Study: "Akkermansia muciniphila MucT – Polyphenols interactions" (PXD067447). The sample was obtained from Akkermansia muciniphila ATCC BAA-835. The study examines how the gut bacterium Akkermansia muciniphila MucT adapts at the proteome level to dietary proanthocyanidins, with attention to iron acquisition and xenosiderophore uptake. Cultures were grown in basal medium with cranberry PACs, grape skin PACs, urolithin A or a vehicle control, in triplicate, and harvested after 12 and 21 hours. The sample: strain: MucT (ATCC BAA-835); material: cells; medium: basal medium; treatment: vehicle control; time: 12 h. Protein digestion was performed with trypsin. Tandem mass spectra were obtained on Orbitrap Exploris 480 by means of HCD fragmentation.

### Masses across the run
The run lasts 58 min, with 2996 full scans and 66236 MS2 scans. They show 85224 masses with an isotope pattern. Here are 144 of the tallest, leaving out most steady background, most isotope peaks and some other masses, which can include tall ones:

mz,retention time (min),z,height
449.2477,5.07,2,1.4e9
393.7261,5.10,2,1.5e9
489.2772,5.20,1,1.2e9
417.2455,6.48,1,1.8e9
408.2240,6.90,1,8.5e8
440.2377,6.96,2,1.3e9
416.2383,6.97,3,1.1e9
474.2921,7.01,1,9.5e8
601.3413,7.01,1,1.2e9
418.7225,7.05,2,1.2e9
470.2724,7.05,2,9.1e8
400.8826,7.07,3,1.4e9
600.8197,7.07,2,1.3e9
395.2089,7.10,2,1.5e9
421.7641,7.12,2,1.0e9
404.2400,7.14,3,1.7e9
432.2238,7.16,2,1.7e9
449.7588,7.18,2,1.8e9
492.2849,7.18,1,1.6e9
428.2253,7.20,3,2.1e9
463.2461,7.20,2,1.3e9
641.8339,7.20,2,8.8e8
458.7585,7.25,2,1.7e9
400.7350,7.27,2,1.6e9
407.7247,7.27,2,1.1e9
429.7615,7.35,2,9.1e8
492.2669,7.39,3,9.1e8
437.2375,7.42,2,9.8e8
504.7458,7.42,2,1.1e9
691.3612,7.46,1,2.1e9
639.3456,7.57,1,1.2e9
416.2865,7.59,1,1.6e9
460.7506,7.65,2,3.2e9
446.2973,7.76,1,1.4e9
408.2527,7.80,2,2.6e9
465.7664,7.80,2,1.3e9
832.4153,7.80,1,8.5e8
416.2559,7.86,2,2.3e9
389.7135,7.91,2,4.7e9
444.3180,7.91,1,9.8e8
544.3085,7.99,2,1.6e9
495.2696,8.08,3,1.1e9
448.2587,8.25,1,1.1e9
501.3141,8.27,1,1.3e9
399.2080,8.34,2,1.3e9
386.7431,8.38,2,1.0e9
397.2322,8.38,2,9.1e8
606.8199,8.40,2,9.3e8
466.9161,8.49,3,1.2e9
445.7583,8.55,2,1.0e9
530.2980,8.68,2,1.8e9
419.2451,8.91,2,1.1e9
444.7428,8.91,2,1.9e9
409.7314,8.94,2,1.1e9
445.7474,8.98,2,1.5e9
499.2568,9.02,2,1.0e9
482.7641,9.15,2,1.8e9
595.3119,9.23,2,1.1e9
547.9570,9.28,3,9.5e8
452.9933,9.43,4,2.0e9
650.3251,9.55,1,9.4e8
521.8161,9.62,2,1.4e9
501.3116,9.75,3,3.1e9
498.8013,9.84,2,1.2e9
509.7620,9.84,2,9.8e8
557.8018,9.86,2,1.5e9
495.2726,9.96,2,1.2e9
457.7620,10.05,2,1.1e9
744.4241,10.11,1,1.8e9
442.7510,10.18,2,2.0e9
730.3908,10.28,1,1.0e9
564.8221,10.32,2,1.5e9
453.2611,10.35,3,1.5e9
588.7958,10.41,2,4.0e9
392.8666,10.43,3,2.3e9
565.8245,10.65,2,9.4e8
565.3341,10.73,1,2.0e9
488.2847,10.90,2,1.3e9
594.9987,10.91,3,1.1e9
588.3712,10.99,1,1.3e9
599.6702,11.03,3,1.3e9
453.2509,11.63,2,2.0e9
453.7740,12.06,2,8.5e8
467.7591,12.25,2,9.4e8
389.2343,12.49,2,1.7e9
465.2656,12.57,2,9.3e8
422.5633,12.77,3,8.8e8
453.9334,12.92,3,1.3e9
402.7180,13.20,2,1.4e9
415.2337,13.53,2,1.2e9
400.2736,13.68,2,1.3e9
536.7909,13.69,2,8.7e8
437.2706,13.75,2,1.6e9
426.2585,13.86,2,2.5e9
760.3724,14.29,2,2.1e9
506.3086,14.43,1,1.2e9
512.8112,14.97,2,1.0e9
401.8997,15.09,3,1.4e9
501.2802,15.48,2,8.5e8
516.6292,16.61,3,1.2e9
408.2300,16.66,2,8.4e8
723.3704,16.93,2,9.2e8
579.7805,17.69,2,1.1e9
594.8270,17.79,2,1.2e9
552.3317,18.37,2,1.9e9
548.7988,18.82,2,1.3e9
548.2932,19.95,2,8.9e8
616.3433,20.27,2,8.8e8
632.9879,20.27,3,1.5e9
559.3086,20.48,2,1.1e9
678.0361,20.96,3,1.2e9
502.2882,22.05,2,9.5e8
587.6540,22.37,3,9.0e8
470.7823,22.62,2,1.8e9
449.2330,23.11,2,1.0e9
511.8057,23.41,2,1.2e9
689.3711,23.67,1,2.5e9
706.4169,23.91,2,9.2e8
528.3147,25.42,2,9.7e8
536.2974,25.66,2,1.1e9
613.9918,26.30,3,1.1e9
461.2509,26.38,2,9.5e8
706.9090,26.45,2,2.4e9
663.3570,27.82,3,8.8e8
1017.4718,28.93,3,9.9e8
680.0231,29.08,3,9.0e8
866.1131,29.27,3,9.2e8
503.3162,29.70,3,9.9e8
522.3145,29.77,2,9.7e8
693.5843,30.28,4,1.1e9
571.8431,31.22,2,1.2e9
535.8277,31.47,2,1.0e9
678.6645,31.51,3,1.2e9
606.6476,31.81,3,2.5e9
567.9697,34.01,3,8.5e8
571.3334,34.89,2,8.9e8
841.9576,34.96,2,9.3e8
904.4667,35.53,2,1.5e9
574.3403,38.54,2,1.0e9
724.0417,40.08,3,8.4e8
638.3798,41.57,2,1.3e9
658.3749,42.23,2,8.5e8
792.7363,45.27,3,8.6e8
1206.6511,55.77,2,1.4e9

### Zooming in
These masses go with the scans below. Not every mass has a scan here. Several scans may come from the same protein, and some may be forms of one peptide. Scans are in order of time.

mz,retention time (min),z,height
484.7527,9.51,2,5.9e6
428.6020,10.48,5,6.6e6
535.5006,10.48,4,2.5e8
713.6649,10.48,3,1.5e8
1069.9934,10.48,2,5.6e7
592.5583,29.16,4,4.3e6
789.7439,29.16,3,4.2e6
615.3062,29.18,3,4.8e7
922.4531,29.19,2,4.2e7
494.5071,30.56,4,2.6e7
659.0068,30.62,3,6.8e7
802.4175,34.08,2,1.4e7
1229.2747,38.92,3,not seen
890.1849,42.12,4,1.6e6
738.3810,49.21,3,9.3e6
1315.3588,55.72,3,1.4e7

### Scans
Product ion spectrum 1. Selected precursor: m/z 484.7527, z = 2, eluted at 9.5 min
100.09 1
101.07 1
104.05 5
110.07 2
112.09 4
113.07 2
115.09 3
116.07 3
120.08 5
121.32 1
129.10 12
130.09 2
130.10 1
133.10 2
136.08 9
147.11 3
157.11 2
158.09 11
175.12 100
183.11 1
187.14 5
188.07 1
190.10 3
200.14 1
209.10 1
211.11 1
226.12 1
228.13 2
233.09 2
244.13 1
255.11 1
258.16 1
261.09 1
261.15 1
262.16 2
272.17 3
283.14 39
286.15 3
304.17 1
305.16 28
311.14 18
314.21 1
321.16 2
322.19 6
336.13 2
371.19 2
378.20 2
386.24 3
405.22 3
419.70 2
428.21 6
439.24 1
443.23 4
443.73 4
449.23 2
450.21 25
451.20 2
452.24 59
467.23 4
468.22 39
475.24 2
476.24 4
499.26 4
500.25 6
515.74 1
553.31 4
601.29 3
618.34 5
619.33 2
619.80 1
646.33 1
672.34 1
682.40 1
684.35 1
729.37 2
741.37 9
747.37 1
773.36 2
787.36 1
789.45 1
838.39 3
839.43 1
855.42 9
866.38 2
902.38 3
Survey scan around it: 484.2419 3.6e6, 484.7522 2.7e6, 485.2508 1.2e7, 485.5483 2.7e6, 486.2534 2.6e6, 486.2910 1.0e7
Peptide call: INGMSKYR
Conf.: 0.99
From: Tetratricopeptide TPR_2 repeat protein (Amuc_0544, B2UP12)
What each peak is:
imm M: 104.05
imm R-NH3: 112.09
imm Y: 136.08
y1-H2O: 157.11
y1-NH3: 158.09
y1: 175.12
a2: 200.14
b2-NH3: 211.11
b2: 228.13
y2-NH3: 321.16
y6++: 371.19
y7-NH3++: 419.70
y7++: 428.21
parent-NH3++: 476.24
y4: 553.31
y5: 684.35
y6: 741.37
y7-NH3: 838.39
y7: 855.42

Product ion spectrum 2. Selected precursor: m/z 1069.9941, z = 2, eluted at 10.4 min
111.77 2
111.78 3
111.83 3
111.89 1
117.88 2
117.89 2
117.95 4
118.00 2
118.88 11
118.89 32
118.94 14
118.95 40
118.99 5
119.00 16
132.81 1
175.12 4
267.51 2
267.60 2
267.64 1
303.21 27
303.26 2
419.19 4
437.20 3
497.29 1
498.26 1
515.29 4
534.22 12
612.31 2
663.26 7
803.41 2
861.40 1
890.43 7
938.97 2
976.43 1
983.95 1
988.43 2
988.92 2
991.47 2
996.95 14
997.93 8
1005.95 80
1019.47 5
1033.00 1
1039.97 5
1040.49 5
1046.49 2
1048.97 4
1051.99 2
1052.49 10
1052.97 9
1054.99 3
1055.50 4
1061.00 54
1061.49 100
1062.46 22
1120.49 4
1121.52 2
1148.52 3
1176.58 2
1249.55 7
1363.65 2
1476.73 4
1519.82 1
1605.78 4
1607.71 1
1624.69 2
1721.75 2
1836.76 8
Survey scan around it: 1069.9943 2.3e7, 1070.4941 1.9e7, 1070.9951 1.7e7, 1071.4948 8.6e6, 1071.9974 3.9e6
Peptide call: MMRDELSKEESSSNPDRK
Conf.: 0.99
From: Tetratricopeptide TPR_2 repeat protein (Amuc_0544, B2UP12)
What each peak is:
y2: 303.21
b3: 419.19
y4-H2O: 497.29
y4-NH3: 498.26
y4: 515.29
b4: 534.22
y5-NH3: 612.31
b5: 663.26
y7: 803.41
y8: 890.43
y16++: 938.97
b17-NH3++: 988.43
b8: 991.47
b17++: 996.95
y9: 1019.47
parent-H2O++: 1061.00
parent-NH3++: 1061.49
b9: 1120.49
y10: 1148.52
b10: 1249.55
y12: 1363.65
y13: 1476.73
y14: 1605.78
b14: 1624.69
b15: 1721.75
b16: 1836.76

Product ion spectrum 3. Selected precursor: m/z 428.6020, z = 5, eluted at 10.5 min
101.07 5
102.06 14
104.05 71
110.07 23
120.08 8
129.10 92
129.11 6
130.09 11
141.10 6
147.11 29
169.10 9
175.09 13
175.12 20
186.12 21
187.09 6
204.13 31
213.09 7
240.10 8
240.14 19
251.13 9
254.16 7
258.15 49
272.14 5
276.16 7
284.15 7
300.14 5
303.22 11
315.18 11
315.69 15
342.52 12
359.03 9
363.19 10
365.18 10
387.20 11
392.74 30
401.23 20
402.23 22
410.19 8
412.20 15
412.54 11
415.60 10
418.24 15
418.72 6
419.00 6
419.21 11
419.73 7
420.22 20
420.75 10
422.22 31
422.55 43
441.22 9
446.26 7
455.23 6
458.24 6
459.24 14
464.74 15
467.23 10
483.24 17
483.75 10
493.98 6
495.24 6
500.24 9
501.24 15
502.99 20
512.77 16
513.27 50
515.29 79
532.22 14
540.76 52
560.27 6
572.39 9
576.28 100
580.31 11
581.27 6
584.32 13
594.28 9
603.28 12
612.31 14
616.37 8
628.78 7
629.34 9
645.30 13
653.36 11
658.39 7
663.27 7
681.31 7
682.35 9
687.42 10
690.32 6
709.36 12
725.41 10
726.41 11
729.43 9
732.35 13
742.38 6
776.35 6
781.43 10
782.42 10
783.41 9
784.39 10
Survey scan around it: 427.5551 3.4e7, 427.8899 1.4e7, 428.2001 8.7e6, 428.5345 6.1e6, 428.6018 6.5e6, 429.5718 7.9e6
Peptide call: MMRDELSKEESSSNPDRK
Conf.: 0.90
From: Tetratricopeptide TPR_2 repeat protein (Amuc_0544, B2UP12)
What each peak is:
imm E: 102.06
imm M: 104.05
y1-H2O: 129.10
imm R: 129.11
y1-NH3: 130.09
y1: 147.11
y4++: 258.15
y2: 303.22
y5++: 315.18
y3: 418.24
y9-H2O++: 501.24
y4: 515.29
internal MRDE: 532.22
y5-NH3: 612.31
y5: 629.34
b6: 776.35

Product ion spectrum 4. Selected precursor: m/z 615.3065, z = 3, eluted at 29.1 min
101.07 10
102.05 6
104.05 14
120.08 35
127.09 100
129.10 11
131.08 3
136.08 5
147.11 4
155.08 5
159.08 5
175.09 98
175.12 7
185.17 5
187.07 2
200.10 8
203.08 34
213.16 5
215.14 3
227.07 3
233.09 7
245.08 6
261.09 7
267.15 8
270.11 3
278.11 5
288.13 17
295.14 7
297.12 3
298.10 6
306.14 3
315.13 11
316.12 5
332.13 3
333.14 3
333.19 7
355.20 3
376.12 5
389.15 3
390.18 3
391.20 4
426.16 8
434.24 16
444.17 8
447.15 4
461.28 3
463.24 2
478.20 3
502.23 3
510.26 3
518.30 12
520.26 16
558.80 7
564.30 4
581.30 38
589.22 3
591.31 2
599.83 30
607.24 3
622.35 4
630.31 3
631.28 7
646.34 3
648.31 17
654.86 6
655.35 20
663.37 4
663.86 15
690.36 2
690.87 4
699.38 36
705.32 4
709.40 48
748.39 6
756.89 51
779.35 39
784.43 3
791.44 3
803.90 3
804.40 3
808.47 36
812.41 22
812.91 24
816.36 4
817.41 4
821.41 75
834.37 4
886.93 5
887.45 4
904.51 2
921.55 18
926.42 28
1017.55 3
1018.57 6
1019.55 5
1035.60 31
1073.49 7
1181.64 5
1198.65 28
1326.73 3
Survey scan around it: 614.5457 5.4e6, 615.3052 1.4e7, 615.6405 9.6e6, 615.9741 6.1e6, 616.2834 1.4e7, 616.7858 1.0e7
Peptide call: AMEDAQYNLVKFTSAR
Conf.: 0.99
From: Tetratricopeptide TPR_2 repeat protein (Amuc_0544, B2UP12)
What each peak is:
imm Q: 101.07
imm E: 102.05
imm M: 104.05
imm F: 120.08
imm Y: 136.08
a2: 175.09
y1: 175.12
internal LV-CO: 185.17
internal DA: 187.07
internal AQ: 200.10
b2: 203.08
internal LV: 213.16
internal ED-H2O: 227.07
internal ME-CO: 233.09
internal ED: 245.08
internal ME: 261.09
internal YN: 278.11
internal EDA-H2O: 298.10
internal DAQ: 315.13
internal EDA: 316.12
b3: 332.13
y3: 333.19
y6++: 355.20
internal MED: 376.12
internal YNL: 391.20
y4: 434.24
internal EDAQ: 444.17
b4: 447.15
y8++: 461.28
internal DAQY: 478.20
y9++: 518.30
y5: 581.30
y10++: 599.83
y11-H2O++: 654.86
y11-NH3++: 655.35
y11++: 663.86
y12-NH3++: 690.87
y12++: 699.38
y6: 709.40
y13-NH3++: 748.39
y13++: 756.89
y7-NH3: 791.44
y7: 808.47
y14-H2O++: 812.41
y14-NH3++: 812.91
y14++: 821.41
y15++: 886.93
y8: 921.55
y9-NH3: 1018.57
y9: 1035.60
y10-NH3: 1181.64
y10: 1198.65
y11: 1326.73
Further peaks fit a co-eluting peptide: GTFFMQGCNVK/2 at m/z 616.28, with y1 147.11, b2 159.08, b3 306.14, y4 463.24, y5 520.26, y6 648.31, y7 779.35, y8 926.42, y9 1073.49

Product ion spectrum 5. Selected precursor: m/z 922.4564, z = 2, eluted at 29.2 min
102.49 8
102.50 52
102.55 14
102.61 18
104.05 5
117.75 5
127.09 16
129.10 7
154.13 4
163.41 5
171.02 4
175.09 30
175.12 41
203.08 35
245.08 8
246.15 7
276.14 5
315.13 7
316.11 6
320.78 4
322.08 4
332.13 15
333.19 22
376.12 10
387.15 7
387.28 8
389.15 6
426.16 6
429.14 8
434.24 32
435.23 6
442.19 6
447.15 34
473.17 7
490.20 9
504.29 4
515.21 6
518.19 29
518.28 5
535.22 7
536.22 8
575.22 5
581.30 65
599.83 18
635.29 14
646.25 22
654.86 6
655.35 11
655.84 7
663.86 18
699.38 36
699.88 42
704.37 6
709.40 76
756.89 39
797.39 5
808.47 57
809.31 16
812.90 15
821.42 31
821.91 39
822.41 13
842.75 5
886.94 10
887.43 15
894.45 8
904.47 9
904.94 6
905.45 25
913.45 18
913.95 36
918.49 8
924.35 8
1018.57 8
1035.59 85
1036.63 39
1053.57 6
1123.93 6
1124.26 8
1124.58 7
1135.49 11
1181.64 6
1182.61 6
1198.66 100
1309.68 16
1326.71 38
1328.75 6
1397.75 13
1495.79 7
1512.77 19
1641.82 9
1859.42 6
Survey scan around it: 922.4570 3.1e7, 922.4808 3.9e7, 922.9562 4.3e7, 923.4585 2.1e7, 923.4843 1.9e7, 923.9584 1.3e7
The same neutral mass as scan 4, at another charge and at about the same time. Shared peaks include that scan's y10, y10++, y11, y11++, y12++, y13++, y14++ and y15++.
Peptide call: AMEDAQYNLVKFTSAR
Conf.: 0.99
From: Tetratricopeptide TPR_2 repeat protein (Amuc_0544, B2UP12)
What each peak is:
imm M: 104.05
a2: 175.09
y1: 175.12
b2: 203.08
internal ED: 245.08
y2: 246.15
internal DAQ: 315.13
internal EDA: 316.11
b3: 332.13
y3: 333.19
internal MED: 376.12
b4-H2O: 429.14
y4: 434.24
b4: 447.15
a5: 490.20
b5: 518.19
y5: 581.30
y10++: 599.83
b6: 646.25
y11-H2O++: 654.86
y11-NH3++: 655.35
y11++: 663.86
y12++: 699.38
y12++ iso1: 699.88
y6: 709.40
y13++: 756.89
y7: 808.47
b7: 809.31
y14-NH3++: 812.90
y14++: 821.42
y15++: 886.94
parent-H2O++: 913.45
parent-NH3++: 913.95
y9-NH3: 1018.57
y9: 1035.59
y10-NH3: 1181.64
y10: 1198.66
y11-NH3: 1309.68
y11: 1326.71
y12: 1397.75
y13: 1512.77
y14: 1641.82

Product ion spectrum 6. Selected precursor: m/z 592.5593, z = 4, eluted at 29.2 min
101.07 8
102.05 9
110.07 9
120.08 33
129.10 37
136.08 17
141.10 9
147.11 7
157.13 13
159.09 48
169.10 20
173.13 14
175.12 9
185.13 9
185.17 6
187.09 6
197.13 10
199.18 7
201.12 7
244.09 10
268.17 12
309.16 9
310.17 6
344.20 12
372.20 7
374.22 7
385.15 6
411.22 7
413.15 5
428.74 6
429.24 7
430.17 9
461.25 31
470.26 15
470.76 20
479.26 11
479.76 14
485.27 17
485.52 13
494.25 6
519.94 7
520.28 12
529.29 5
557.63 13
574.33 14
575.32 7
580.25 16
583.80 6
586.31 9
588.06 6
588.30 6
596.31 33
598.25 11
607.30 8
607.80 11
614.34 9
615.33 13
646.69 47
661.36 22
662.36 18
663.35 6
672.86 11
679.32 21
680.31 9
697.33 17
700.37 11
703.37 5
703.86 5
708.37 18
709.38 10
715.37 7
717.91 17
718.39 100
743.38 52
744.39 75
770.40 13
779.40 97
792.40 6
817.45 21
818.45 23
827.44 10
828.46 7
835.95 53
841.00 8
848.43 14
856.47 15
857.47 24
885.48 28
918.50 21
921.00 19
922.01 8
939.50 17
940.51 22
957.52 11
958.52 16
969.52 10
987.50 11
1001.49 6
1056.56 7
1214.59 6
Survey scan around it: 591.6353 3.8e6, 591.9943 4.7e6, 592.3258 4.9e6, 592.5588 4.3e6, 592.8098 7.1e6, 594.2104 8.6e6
Peptide call: QDWPAVIAAADKYRENKTYK
Conf.: 0.99
From: Tetratricopeptide TPR_2 repeat protein (Amuc_0544, B2UP12)
What each peak is:
a1: 101.07
imm E: 102.05
y1-H2O: 129.10
imm Y: 136.08
y1: 147.11
imm W: 159.09
b2: 244.09
internal PAV: 268.17
y2: 310.17
y3: 411.22
b3-NH3: 413.15
b3: 430.17
y7-NH3++: 461.25
y17++++: 485.27
y17++++ iso1: 485.52
y13+++: 519.94
y13+++ iso1: 520.28
y14+++: 557.63
b5-H2O: 580.25
parent-H2O++++: 588.06
parent-NH3++++: 588.30
y16+++: 614.34
y9++: 615.33
y17+++: 646.69
y10++: 672.86
b6-H2O: 679.32
b6-NH3: 680.31
b6: 697.33
y11++: 708.37
y13-H2O++: 770.40
y13++: 779.40
b7-H2O: 792.40
y14-NH3++: 827.44
y14++: 835.95
y15++: 885.48
y16++: 921.00
y17++: 969.52
Further peaks fit a co-eluting peptide: NREPVFITVGSLSAQR/3 at m/z 591.99, with y1 175.12, y3 374.22, y5 574.33, b5 596.31, y6 661.36, y7 718.39, b6 743.38, y8 817.45, b7 856.47, y9 918.50, b8 957.52

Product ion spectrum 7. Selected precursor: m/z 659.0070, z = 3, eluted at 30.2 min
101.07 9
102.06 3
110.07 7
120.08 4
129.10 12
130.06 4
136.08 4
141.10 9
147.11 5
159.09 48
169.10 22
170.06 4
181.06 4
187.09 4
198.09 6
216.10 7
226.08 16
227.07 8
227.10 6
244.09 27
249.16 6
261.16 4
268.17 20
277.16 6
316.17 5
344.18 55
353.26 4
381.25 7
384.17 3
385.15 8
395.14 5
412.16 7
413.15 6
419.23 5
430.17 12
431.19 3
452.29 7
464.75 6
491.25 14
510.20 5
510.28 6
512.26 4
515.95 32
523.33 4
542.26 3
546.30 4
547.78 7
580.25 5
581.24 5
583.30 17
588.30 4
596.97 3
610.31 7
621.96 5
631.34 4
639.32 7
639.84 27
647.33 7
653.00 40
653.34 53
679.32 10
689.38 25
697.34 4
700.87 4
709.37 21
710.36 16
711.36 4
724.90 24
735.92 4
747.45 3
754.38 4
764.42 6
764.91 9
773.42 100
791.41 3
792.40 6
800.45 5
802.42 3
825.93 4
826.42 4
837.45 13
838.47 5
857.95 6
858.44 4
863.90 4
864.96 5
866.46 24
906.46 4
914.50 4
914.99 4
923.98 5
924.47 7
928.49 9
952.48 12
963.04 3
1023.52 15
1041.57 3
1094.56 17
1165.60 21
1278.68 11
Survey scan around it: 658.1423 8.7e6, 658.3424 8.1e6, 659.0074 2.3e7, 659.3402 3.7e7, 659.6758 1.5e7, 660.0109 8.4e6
Relative to scan 6, the neutral mass is about 392.21 Da lighter. The peaks in common include scan 6's b2, b3, b6 and y1. Moved by the same mass, divided by the ion's charge: that scan's y9++ to 419.23 (y6++ here), y11++ to 512.26 (y8++ here), y13++ to 583.30 (y10++ here), y14++ to 639.84 (y11++ here), y15++ to 689.38 (y12++ here).
Peptide call: QDWPAVIAAADKYRENK
Conf.: 0.99
From: Tetratricopeptide TPR_2 repeat protein (Amuc_0544, B2UP12)
What each peak is:
a1: 101.07
imm E: 102.06
y1-H2O: 129.10
imm Y: 136.08
internal PA-CO: 141.10
y1: 147.11
imm W: 159.09
internal PA: 169.10
y3-NH3++: 187.09
a2: 216.10
b2-H2O: 226.08
b2-NH3: 227.07
b2: 244.09
y2: 261.16
internal PAV: 268.17
internal PAVI: 381.25
b3-H2O: 412.16
b3-NH3: 413.15
y6++: 419.23
b3: 430.17
internal PAVIA: 452.29
b4-NH3: 510.20
y8++: 512.26
y14+++: 515.95
internal PAVIAA: 523.33
y4: 546.30
y9++: 547.78
b5-H2O: 580.25
b5-NH3: 581.24
y10++: 583.30
y11-NH3++: 631.34
y11++: 639.84
parent-H2O+++: 653.00
parent-NH3+++: 653.34
b6-H2O: 679.32
y12++: 689.38
b6: 697.34
y13++: 724.90
y14-H2O++: 764.42
y14-NH3++: 764.91
y14++: 773.42
b7-H2O: 792.40
y6: 837.45
y15-NH3++: 857.95
y15++: 866.46
y16++: 923.98
y16++ iso1: 924.47
b9: 952.48
b10: 1023.52
y9: 1094.56
y10: 1165.60
y11: 1278.68
Further peaks fit a co-eluting peptide: RGPQAEAPVEEGPQLAEKVVFINR/4 at m/z 659.36, with b5 510.28, b6 639.32, b7 710.36, y6 747.45

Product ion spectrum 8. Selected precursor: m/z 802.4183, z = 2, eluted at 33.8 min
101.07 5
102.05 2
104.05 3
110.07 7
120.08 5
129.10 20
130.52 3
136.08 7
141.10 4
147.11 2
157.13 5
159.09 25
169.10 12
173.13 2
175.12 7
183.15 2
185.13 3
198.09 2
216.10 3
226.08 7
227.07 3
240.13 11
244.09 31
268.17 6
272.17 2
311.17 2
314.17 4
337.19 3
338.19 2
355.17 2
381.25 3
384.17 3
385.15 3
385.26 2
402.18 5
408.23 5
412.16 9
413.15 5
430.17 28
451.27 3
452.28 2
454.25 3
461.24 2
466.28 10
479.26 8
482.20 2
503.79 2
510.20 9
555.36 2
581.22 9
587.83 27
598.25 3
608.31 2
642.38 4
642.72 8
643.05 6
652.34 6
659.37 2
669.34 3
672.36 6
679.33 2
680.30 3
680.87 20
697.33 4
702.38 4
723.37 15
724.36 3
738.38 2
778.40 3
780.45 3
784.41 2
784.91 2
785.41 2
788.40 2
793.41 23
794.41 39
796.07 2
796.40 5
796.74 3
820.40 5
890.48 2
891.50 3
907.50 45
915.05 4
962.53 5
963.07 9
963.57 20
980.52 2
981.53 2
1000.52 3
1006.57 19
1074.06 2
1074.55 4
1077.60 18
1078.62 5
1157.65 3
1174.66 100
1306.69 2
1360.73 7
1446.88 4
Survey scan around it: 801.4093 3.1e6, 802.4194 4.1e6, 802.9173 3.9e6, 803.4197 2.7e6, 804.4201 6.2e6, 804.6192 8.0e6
Compared with scan 7, the neutral mass is about 371.18 Da lighter. The peaks in common include that scan's b2, b3 and b6. Moved by the same mass: that scan's y4 to 175.12 (y1 here), y6 to 466.28 (y3 here), y9 to 723.37 (y6 here), y10 to 794.41 (y7 here), y11 to 907.50 (y8 here).
Peptide call: QDWPAVIAAADKYR
Conf.: 0.99
From: Tetratricopeptide TPR_2 repeat protein (Amuc_0544, B2UP12)
What each peak is:
a1: 101.07
imm Y: 136.08
internal PA-CO: 141.10
internal IA-CO: 157.13
imm W: 159.09
internal PA: 169.10
y1: 175.12
internal IA: 185.13
a2: 216.10
b2-H2O: 226.08
b2-NH3: 227.07
b2: 244.09
internal PAV: 268.17
y2: 338.19
internal WPA: 355.17
internal PAVI: 381.25
a3: 402.18
b3-H2O: 412.16
b3-NH3: 413.15
b3: 430.17
internal PAVIA: 452.28
internal WPAV: 454.25
y3: 466.28
y9++: 503.79
b4-NH3: 510.20
y11++: 587.83
y5: 652.34
a6: 669.34
y12-NH3++: 672.36
b6-NH3: 680.30
y12++: 680.87
b6: 697.33
y6: 723.37
y13++: 738.38
parent-H2O++: 793.41
y7: 794.41
y8: 907.50
y9: 1006.57
y10: 1077.60
y11: 1174.66
y12: 1360.73

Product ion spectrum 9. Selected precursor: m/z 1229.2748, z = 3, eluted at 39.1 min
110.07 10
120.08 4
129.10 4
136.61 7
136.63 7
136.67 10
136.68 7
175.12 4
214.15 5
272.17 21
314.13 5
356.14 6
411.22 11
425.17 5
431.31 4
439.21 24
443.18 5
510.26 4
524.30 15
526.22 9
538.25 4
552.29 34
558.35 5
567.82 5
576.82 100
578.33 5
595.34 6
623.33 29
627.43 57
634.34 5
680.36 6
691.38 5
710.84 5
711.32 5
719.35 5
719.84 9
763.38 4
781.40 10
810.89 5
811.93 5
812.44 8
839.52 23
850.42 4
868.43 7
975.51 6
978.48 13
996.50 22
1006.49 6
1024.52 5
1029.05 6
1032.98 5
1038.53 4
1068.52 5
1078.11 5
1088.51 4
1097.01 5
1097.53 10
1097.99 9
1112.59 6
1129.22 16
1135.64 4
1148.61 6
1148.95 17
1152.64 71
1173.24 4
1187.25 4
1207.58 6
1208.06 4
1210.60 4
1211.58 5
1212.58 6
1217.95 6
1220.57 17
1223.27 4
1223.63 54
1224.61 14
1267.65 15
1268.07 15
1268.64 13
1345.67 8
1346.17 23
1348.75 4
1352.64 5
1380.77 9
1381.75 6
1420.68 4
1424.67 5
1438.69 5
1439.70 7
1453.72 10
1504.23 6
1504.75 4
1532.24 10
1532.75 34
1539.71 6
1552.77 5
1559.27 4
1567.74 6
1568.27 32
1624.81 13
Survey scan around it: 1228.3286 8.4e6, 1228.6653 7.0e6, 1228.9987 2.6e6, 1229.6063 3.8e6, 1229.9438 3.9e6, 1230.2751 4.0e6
Peptide call: LGMHLAGTSQPEESISYFDEILDPSEPDPVRKK
Conf.: 0.99
From: Tetratricopeptide TPR_2 repeat protein (Amuc_0544, B2UP12)
What each peak is:
imm H: 110.07
imm F: 120.08
y1-H2O: 129.10
internal PSE: 314.13
internal PEE: 356.14
a4: 411.22
y3: 431.31
b4: 439.21
internal PEES: 443.18
a5: 524.30
internal PSEPD: 526.22
b5: 552.29
y10-H2O++: 567.82
y10++: 576.82
a6: 595.34
b6: 623.33
y5: 627.43
y11++: 634.34
b7: 680.36
b14-H2O++: 710.84
b14-NH3++: 711.32
b14++: 719.84
b8-H2O: 763.38
b8: 781.40
b16-H2O++: 810.89
y14++: 811.93
y7: 839.52
b9-H2O: 850.42
b9: 868.43
b10-H2O: 978.48
b10: 996.50
y17++: 1024.52
b20++: 1097.01
y10: 1152.64
parent-H2O+++: 1223.27
y21-H2O++: 1223.63
y11: 1267.65
y23++: 1345.67
y23++ iso1: 1346.17
y12: 1380.77
b14: 1438.69
b14 iso1: 1439.70
y27++: 1532.24
y27++ iso1: 1532.75
y28-NH3++: 1559.27
y28++: 1567.74

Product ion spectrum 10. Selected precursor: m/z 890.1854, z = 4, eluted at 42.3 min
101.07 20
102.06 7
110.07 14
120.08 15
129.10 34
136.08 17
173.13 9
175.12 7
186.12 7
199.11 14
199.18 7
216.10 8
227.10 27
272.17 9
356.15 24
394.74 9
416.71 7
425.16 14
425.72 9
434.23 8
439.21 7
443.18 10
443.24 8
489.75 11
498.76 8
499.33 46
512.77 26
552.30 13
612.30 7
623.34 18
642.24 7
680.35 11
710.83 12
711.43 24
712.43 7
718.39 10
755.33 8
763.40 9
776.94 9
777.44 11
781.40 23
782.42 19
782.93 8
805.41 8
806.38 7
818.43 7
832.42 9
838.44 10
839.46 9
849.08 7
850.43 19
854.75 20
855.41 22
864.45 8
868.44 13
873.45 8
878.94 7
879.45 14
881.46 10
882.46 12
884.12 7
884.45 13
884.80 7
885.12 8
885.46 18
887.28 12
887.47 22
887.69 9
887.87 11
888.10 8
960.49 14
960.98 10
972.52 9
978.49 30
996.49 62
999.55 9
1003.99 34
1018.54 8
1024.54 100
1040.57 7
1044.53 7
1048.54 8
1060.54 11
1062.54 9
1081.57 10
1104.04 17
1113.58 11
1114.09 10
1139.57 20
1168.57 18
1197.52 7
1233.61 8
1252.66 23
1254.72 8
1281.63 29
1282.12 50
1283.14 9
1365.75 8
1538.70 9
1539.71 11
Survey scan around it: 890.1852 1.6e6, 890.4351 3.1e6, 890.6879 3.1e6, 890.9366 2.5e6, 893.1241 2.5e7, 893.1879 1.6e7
Against scan 9, this peptide measures about 128.09 Da lighter. Shared peaks include scan 9's b4, b5, b6, b7, b8, b9 and b10. Shifted by that mass, divided by the ion's charge: that scan's y5 to 499.33 (y4 here), y10 to 1024.54 (y9 here), y10++ to 512.77 (y9++ here), y11 to 1139.57 (y10 here), y12 to 1252.66 (y11 here).
Peptide call: LGMHLAGTSQPEESISYFDEILDPSEPDPVRK
Conf.: 0.99
From: Tetratricopeptide TPR_2 repeat protein (Amuc_0544, B2UP12)
What each peak is:
imm Q: 101.07
imm E: 102.06
imm H: 110.07
imm F: 120.08
y1-H2O: 129.10
imm Y: 136.08
internal PE-CO: 199.11
internal SQ: 216.10
internal PE: 227.10
internal PEE: 356.15
b9-H2O++: 425.72
b4: 439.21
internal PEES: 443.18
b10-H2O++: 489.75
b10++: 498.76
y4: 499.33
y9++: 512.77
b5: 552.30
b6: 623.34
b7: 680.35
b14-H2O++: 710.83
b8-H2O: 763.40
b8: 781.40
y14++: 805.41
b9-H2O: 850.43
y22+++: 854.75
b9: 868.44
y15++: 878.94
y15++ iso1: 879.45
b10-H2O: 978.49
b10: 996.49
y17++: 1003.99
y9: 1024.54
y18++: 1060.54
y19++: 1104.04
y10: 1139.57
y20++: 1168.57
y11: 1252.66
y22++: 1281.63
y12: 1365.75

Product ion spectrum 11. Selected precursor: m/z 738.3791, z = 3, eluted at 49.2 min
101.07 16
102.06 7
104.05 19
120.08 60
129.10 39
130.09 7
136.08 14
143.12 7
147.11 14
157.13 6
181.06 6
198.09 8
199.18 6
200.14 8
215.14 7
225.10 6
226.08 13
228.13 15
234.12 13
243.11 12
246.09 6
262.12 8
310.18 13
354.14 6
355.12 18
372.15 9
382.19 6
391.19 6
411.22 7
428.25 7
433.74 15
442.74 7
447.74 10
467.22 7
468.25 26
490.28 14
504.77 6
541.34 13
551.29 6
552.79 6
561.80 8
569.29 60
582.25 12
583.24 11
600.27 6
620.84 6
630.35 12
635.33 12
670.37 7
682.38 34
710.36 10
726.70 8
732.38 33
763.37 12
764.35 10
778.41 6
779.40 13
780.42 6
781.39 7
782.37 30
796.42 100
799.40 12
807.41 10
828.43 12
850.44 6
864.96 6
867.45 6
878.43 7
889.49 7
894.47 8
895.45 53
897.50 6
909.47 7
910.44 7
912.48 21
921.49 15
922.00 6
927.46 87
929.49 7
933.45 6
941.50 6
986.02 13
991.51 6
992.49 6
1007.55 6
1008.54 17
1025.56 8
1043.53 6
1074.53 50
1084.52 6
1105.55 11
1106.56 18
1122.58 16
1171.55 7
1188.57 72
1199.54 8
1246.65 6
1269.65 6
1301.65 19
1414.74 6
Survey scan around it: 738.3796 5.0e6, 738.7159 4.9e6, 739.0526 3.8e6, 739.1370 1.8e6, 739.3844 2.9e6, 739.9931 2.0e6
Peptide call: QNELDKALINFMNITGTYK
Conf.: 0.99
From: Tetratricopeptide TPR_2 repeat protein (Amuc_0544, B2UP12)
What each peak is:
a1: 101.07
imm E: 102.06
imm M: 104.05
imm F: 120.08
y1-H2O: 129.10
y1-NH3: 130.09
imm Y: 136.08
y1: 147.11
internal KA: 200.14
internal IT: 215.14
b2-H2O: 225.10
b2-NH3: 226.08
internal IN: 228.13
internal NF-CO: 234.12
b2: 243.11
internal MN: 246.09
internal NF: 262.12
y2: 310.18
b3-H2O: 354.14
b3-NH3: 355.12
b3: 372.15
b7-H2O++: 391.19
y3: 411.22
internal LDKA: 428.25
b8-H2O++: 447.74
b4-H2O: 467.22
y4: 468.25
b9-NH3++: 504.77
y5-H2O: 551.29
b10-NH3++: 561.80
y5: 569.29
b5-H2O: 582.25
b5-NH3: 583.24
b5: 600.27
b11-NH3++: 635.33
y6: 682.38
parent-H2O+++: 732.38
y7-H2O: 778.41
y7-NH3: 779.40
b7-H2O: 781.39
b7-NH3: 782.37
y7: 796.42
b7: 799.40
y15++: 864.96
b8-H2O: 894.47
b8-NH3: 895.45
y8-NH3: 910.44
b8: 912.48
y16++: 921.49
y8: 927.46
y17++: 986.02
b9-H2O: 1007.55
b9-NH3: 1008.54
b9: 1025.56
y9: 1074.53
b10-NH3: 1122.58
y10-NH3: 1171.55
y10: 1188.57
b11-NH3: 1269.65
y11: 1301.65
y12: 1414.74

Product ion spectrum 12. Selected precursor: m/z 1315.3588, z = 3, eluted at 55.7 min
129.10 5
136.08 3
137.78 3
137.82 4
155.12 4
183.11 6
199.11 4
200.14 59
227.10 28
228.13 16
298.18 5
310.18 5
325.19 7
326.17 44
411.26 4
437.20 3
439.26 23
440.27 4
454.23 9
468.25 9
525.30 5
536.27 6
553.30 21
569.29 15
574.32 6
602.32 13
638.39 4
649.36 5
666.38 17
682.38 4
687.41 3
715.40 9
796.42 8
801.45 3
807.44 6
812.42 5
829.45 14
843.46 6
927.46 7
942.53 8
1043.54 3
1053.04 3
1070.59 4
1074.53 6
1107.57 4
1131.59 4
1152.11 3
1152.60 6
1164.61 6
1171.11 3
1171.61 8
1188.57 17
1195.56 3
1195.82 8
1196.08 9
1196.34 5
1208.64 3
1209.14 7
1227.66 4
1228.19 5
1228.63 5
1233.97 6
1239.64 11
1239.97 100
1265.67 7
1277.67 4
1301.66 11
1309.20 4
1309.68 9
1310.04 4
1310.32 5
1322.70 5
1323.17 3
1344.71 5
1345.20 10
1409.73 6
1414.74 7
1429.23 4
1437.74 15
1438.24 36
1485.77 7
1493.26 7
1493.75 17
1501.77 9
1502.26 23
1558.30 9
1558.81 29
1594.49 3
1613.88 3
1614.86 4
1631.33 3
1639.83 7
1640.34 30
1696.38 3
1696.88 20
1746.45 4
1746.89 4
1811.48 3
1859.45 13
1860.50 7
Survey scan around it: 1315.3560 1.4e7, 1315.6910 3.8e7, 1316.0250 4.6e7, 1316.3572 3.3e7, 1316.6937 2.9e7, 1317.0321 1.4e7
Against scan 11, the neutral mass is about 1730.94 Da heavier. Shared peaks include scan 11's y5, y6, y7, y8, y9, y10, y11 and y12.
Peptide call: NLPEVLYLQGEAYLKQNELDKALINFMNITGTYK
Conf.: 0.99
From: Tetratricopeptide TPR_2 repeat protein (Amuc_0544, B2UP12)
What each peak is:
y1-H2O: 129.10
imm Y: 136.08
a2: 200.14
b2: 228.13
y2: 310.18
b3: 325.19
internal PEV: 326.17
b4-NH3: 437.20
internal LPEV: 439.26
b4: 454.23
y4: 468.25
a5: 525.30
b5-NH3: 536.27
b5: 553.30
y5: 569.29
internal PEVLY: 602.32
a6: 638.39
b6-NH3: 649.36
b6: 666.38
y6: 682.38
internal PEVLYL: 715.40
y7: 796.42
a7: 801.45
y14++: 807.44
b7-NH3: 812.42
b7: 829.45
y8: 927.46
b8: 942.53
b18-NH3++: 1043.54
b9: 1070.59
y9: 1074.53
y20++: 1171.11
y20++ iso1: 1171.61
y10: 1188.57
y21++: 1227.66
b11-NH3: 1239.64
b22++: 1265.67
y11: 1301.66
y22++: 1309.20
parent-NH3+++: 1309.68
y23++: 1344.71
y23++ iso1: 1345.20
y12: 1414.74
y25-NH3++: 1429.23
y25++: 1437.74
y25++ iso1: 1438.24
y13: 1485.77
y26-NH3++: 1493.26
y26-NH3++ iso1: 1493.75
y26++: 1501.77
y26++ iso1: 1502.26
y27++: 1558.30
y27++ iso1: 1558.81
y14: 1613.88
y28-NH3++: 1631.33
y28++: 1639.83
y29++: 1696.38

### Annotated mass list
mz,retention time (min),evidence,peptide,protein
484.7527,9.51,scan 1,INGMSKYR,Tetratricopeptide TPR_2 repeat protein (B2UP12)
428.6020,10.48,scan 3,MMRDELSKEESSSNPDRK,Tetratricopeptide TPR_2 repeat protein (B2UP12)
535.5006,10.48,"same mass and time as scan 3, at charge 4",MMRDELSKEESSSNPDRK,Tetratricopeptide TPR_2 repeat protein (B2UP12)
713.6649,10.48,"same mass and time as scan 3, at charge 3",MMRDELSKEESSSNPDRK,Tetratricopeptide TPR_2 repeat protein (B2UP12)
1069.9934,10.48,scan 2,MMRDELSKEESSSNPDRK,Tetratricopeptide TPR_2 repeat protein (B2UP12)
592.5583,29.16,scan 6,QDWPAVIAAADKYRENKTYK,Tetratricopeptide TPR_2 repeat protein (B2UP12)
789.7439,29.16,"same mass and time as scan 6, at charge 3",QDWPAVIAAADKYRENKTYK,Tetratricopeptide TPR_2 repeat protein (B2UP12)
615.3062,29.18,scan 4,AMEDAQYNLVKFTSAR,Tetratricopeptide TPR_2 repeat protein (B2UP12)
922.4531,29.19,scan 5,AMEDAQYNLVKFTSAR,Tetratricopeptide TPR_2 repeat protein (B2UP12)
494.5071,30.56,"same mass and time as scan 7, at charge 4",QDWPAVIAAADKYRENK,Tetratricopeptide TPR_2 repeat protein (B2UP12)
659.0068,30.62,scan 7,QDWPAVIAAADKYRENK,Tetratricopeptide TPR_2 repeat protein (B2UP12)
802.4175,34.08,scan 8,QDWPAVIAAADKYR,Tetratricopeptide TPR_2 repeat protein (B2UP12)
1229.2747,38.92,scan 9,LGMHLAGTSQPEESISYFDEILDPSEPDPVRKK,Tetratricopeptide TPR_2 repeat protein (B2UP12)
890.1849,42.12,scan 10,LGMHLAGTSQPEESISYFDEILDPSEPDPVRK,Tetratricopeptide TPR_2 repeat protein (B2UP12)
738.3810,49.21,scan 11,QNELDKALINFMNITGTYK,Tetratricopeptide TPR_2 repeat protein (B2UP12)
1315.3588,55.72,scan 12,NLPEVLYLQGEAYLKQNELDKALINFMNITGTYK,Tetratricopeptide TPR_2 repeat protein (B2UP12)

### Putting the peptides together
- Scans 1, 2, 3, 4, 5, 6, 7, 8, 9, 10, 11 and 12: 10 peptides of Tetratricopeptide TPR_2 repeat protein (Amuc_0544, B2UP12). These scans cover residues 819-851, 854-861, 887-940 and 942-975 of its 1077 residues.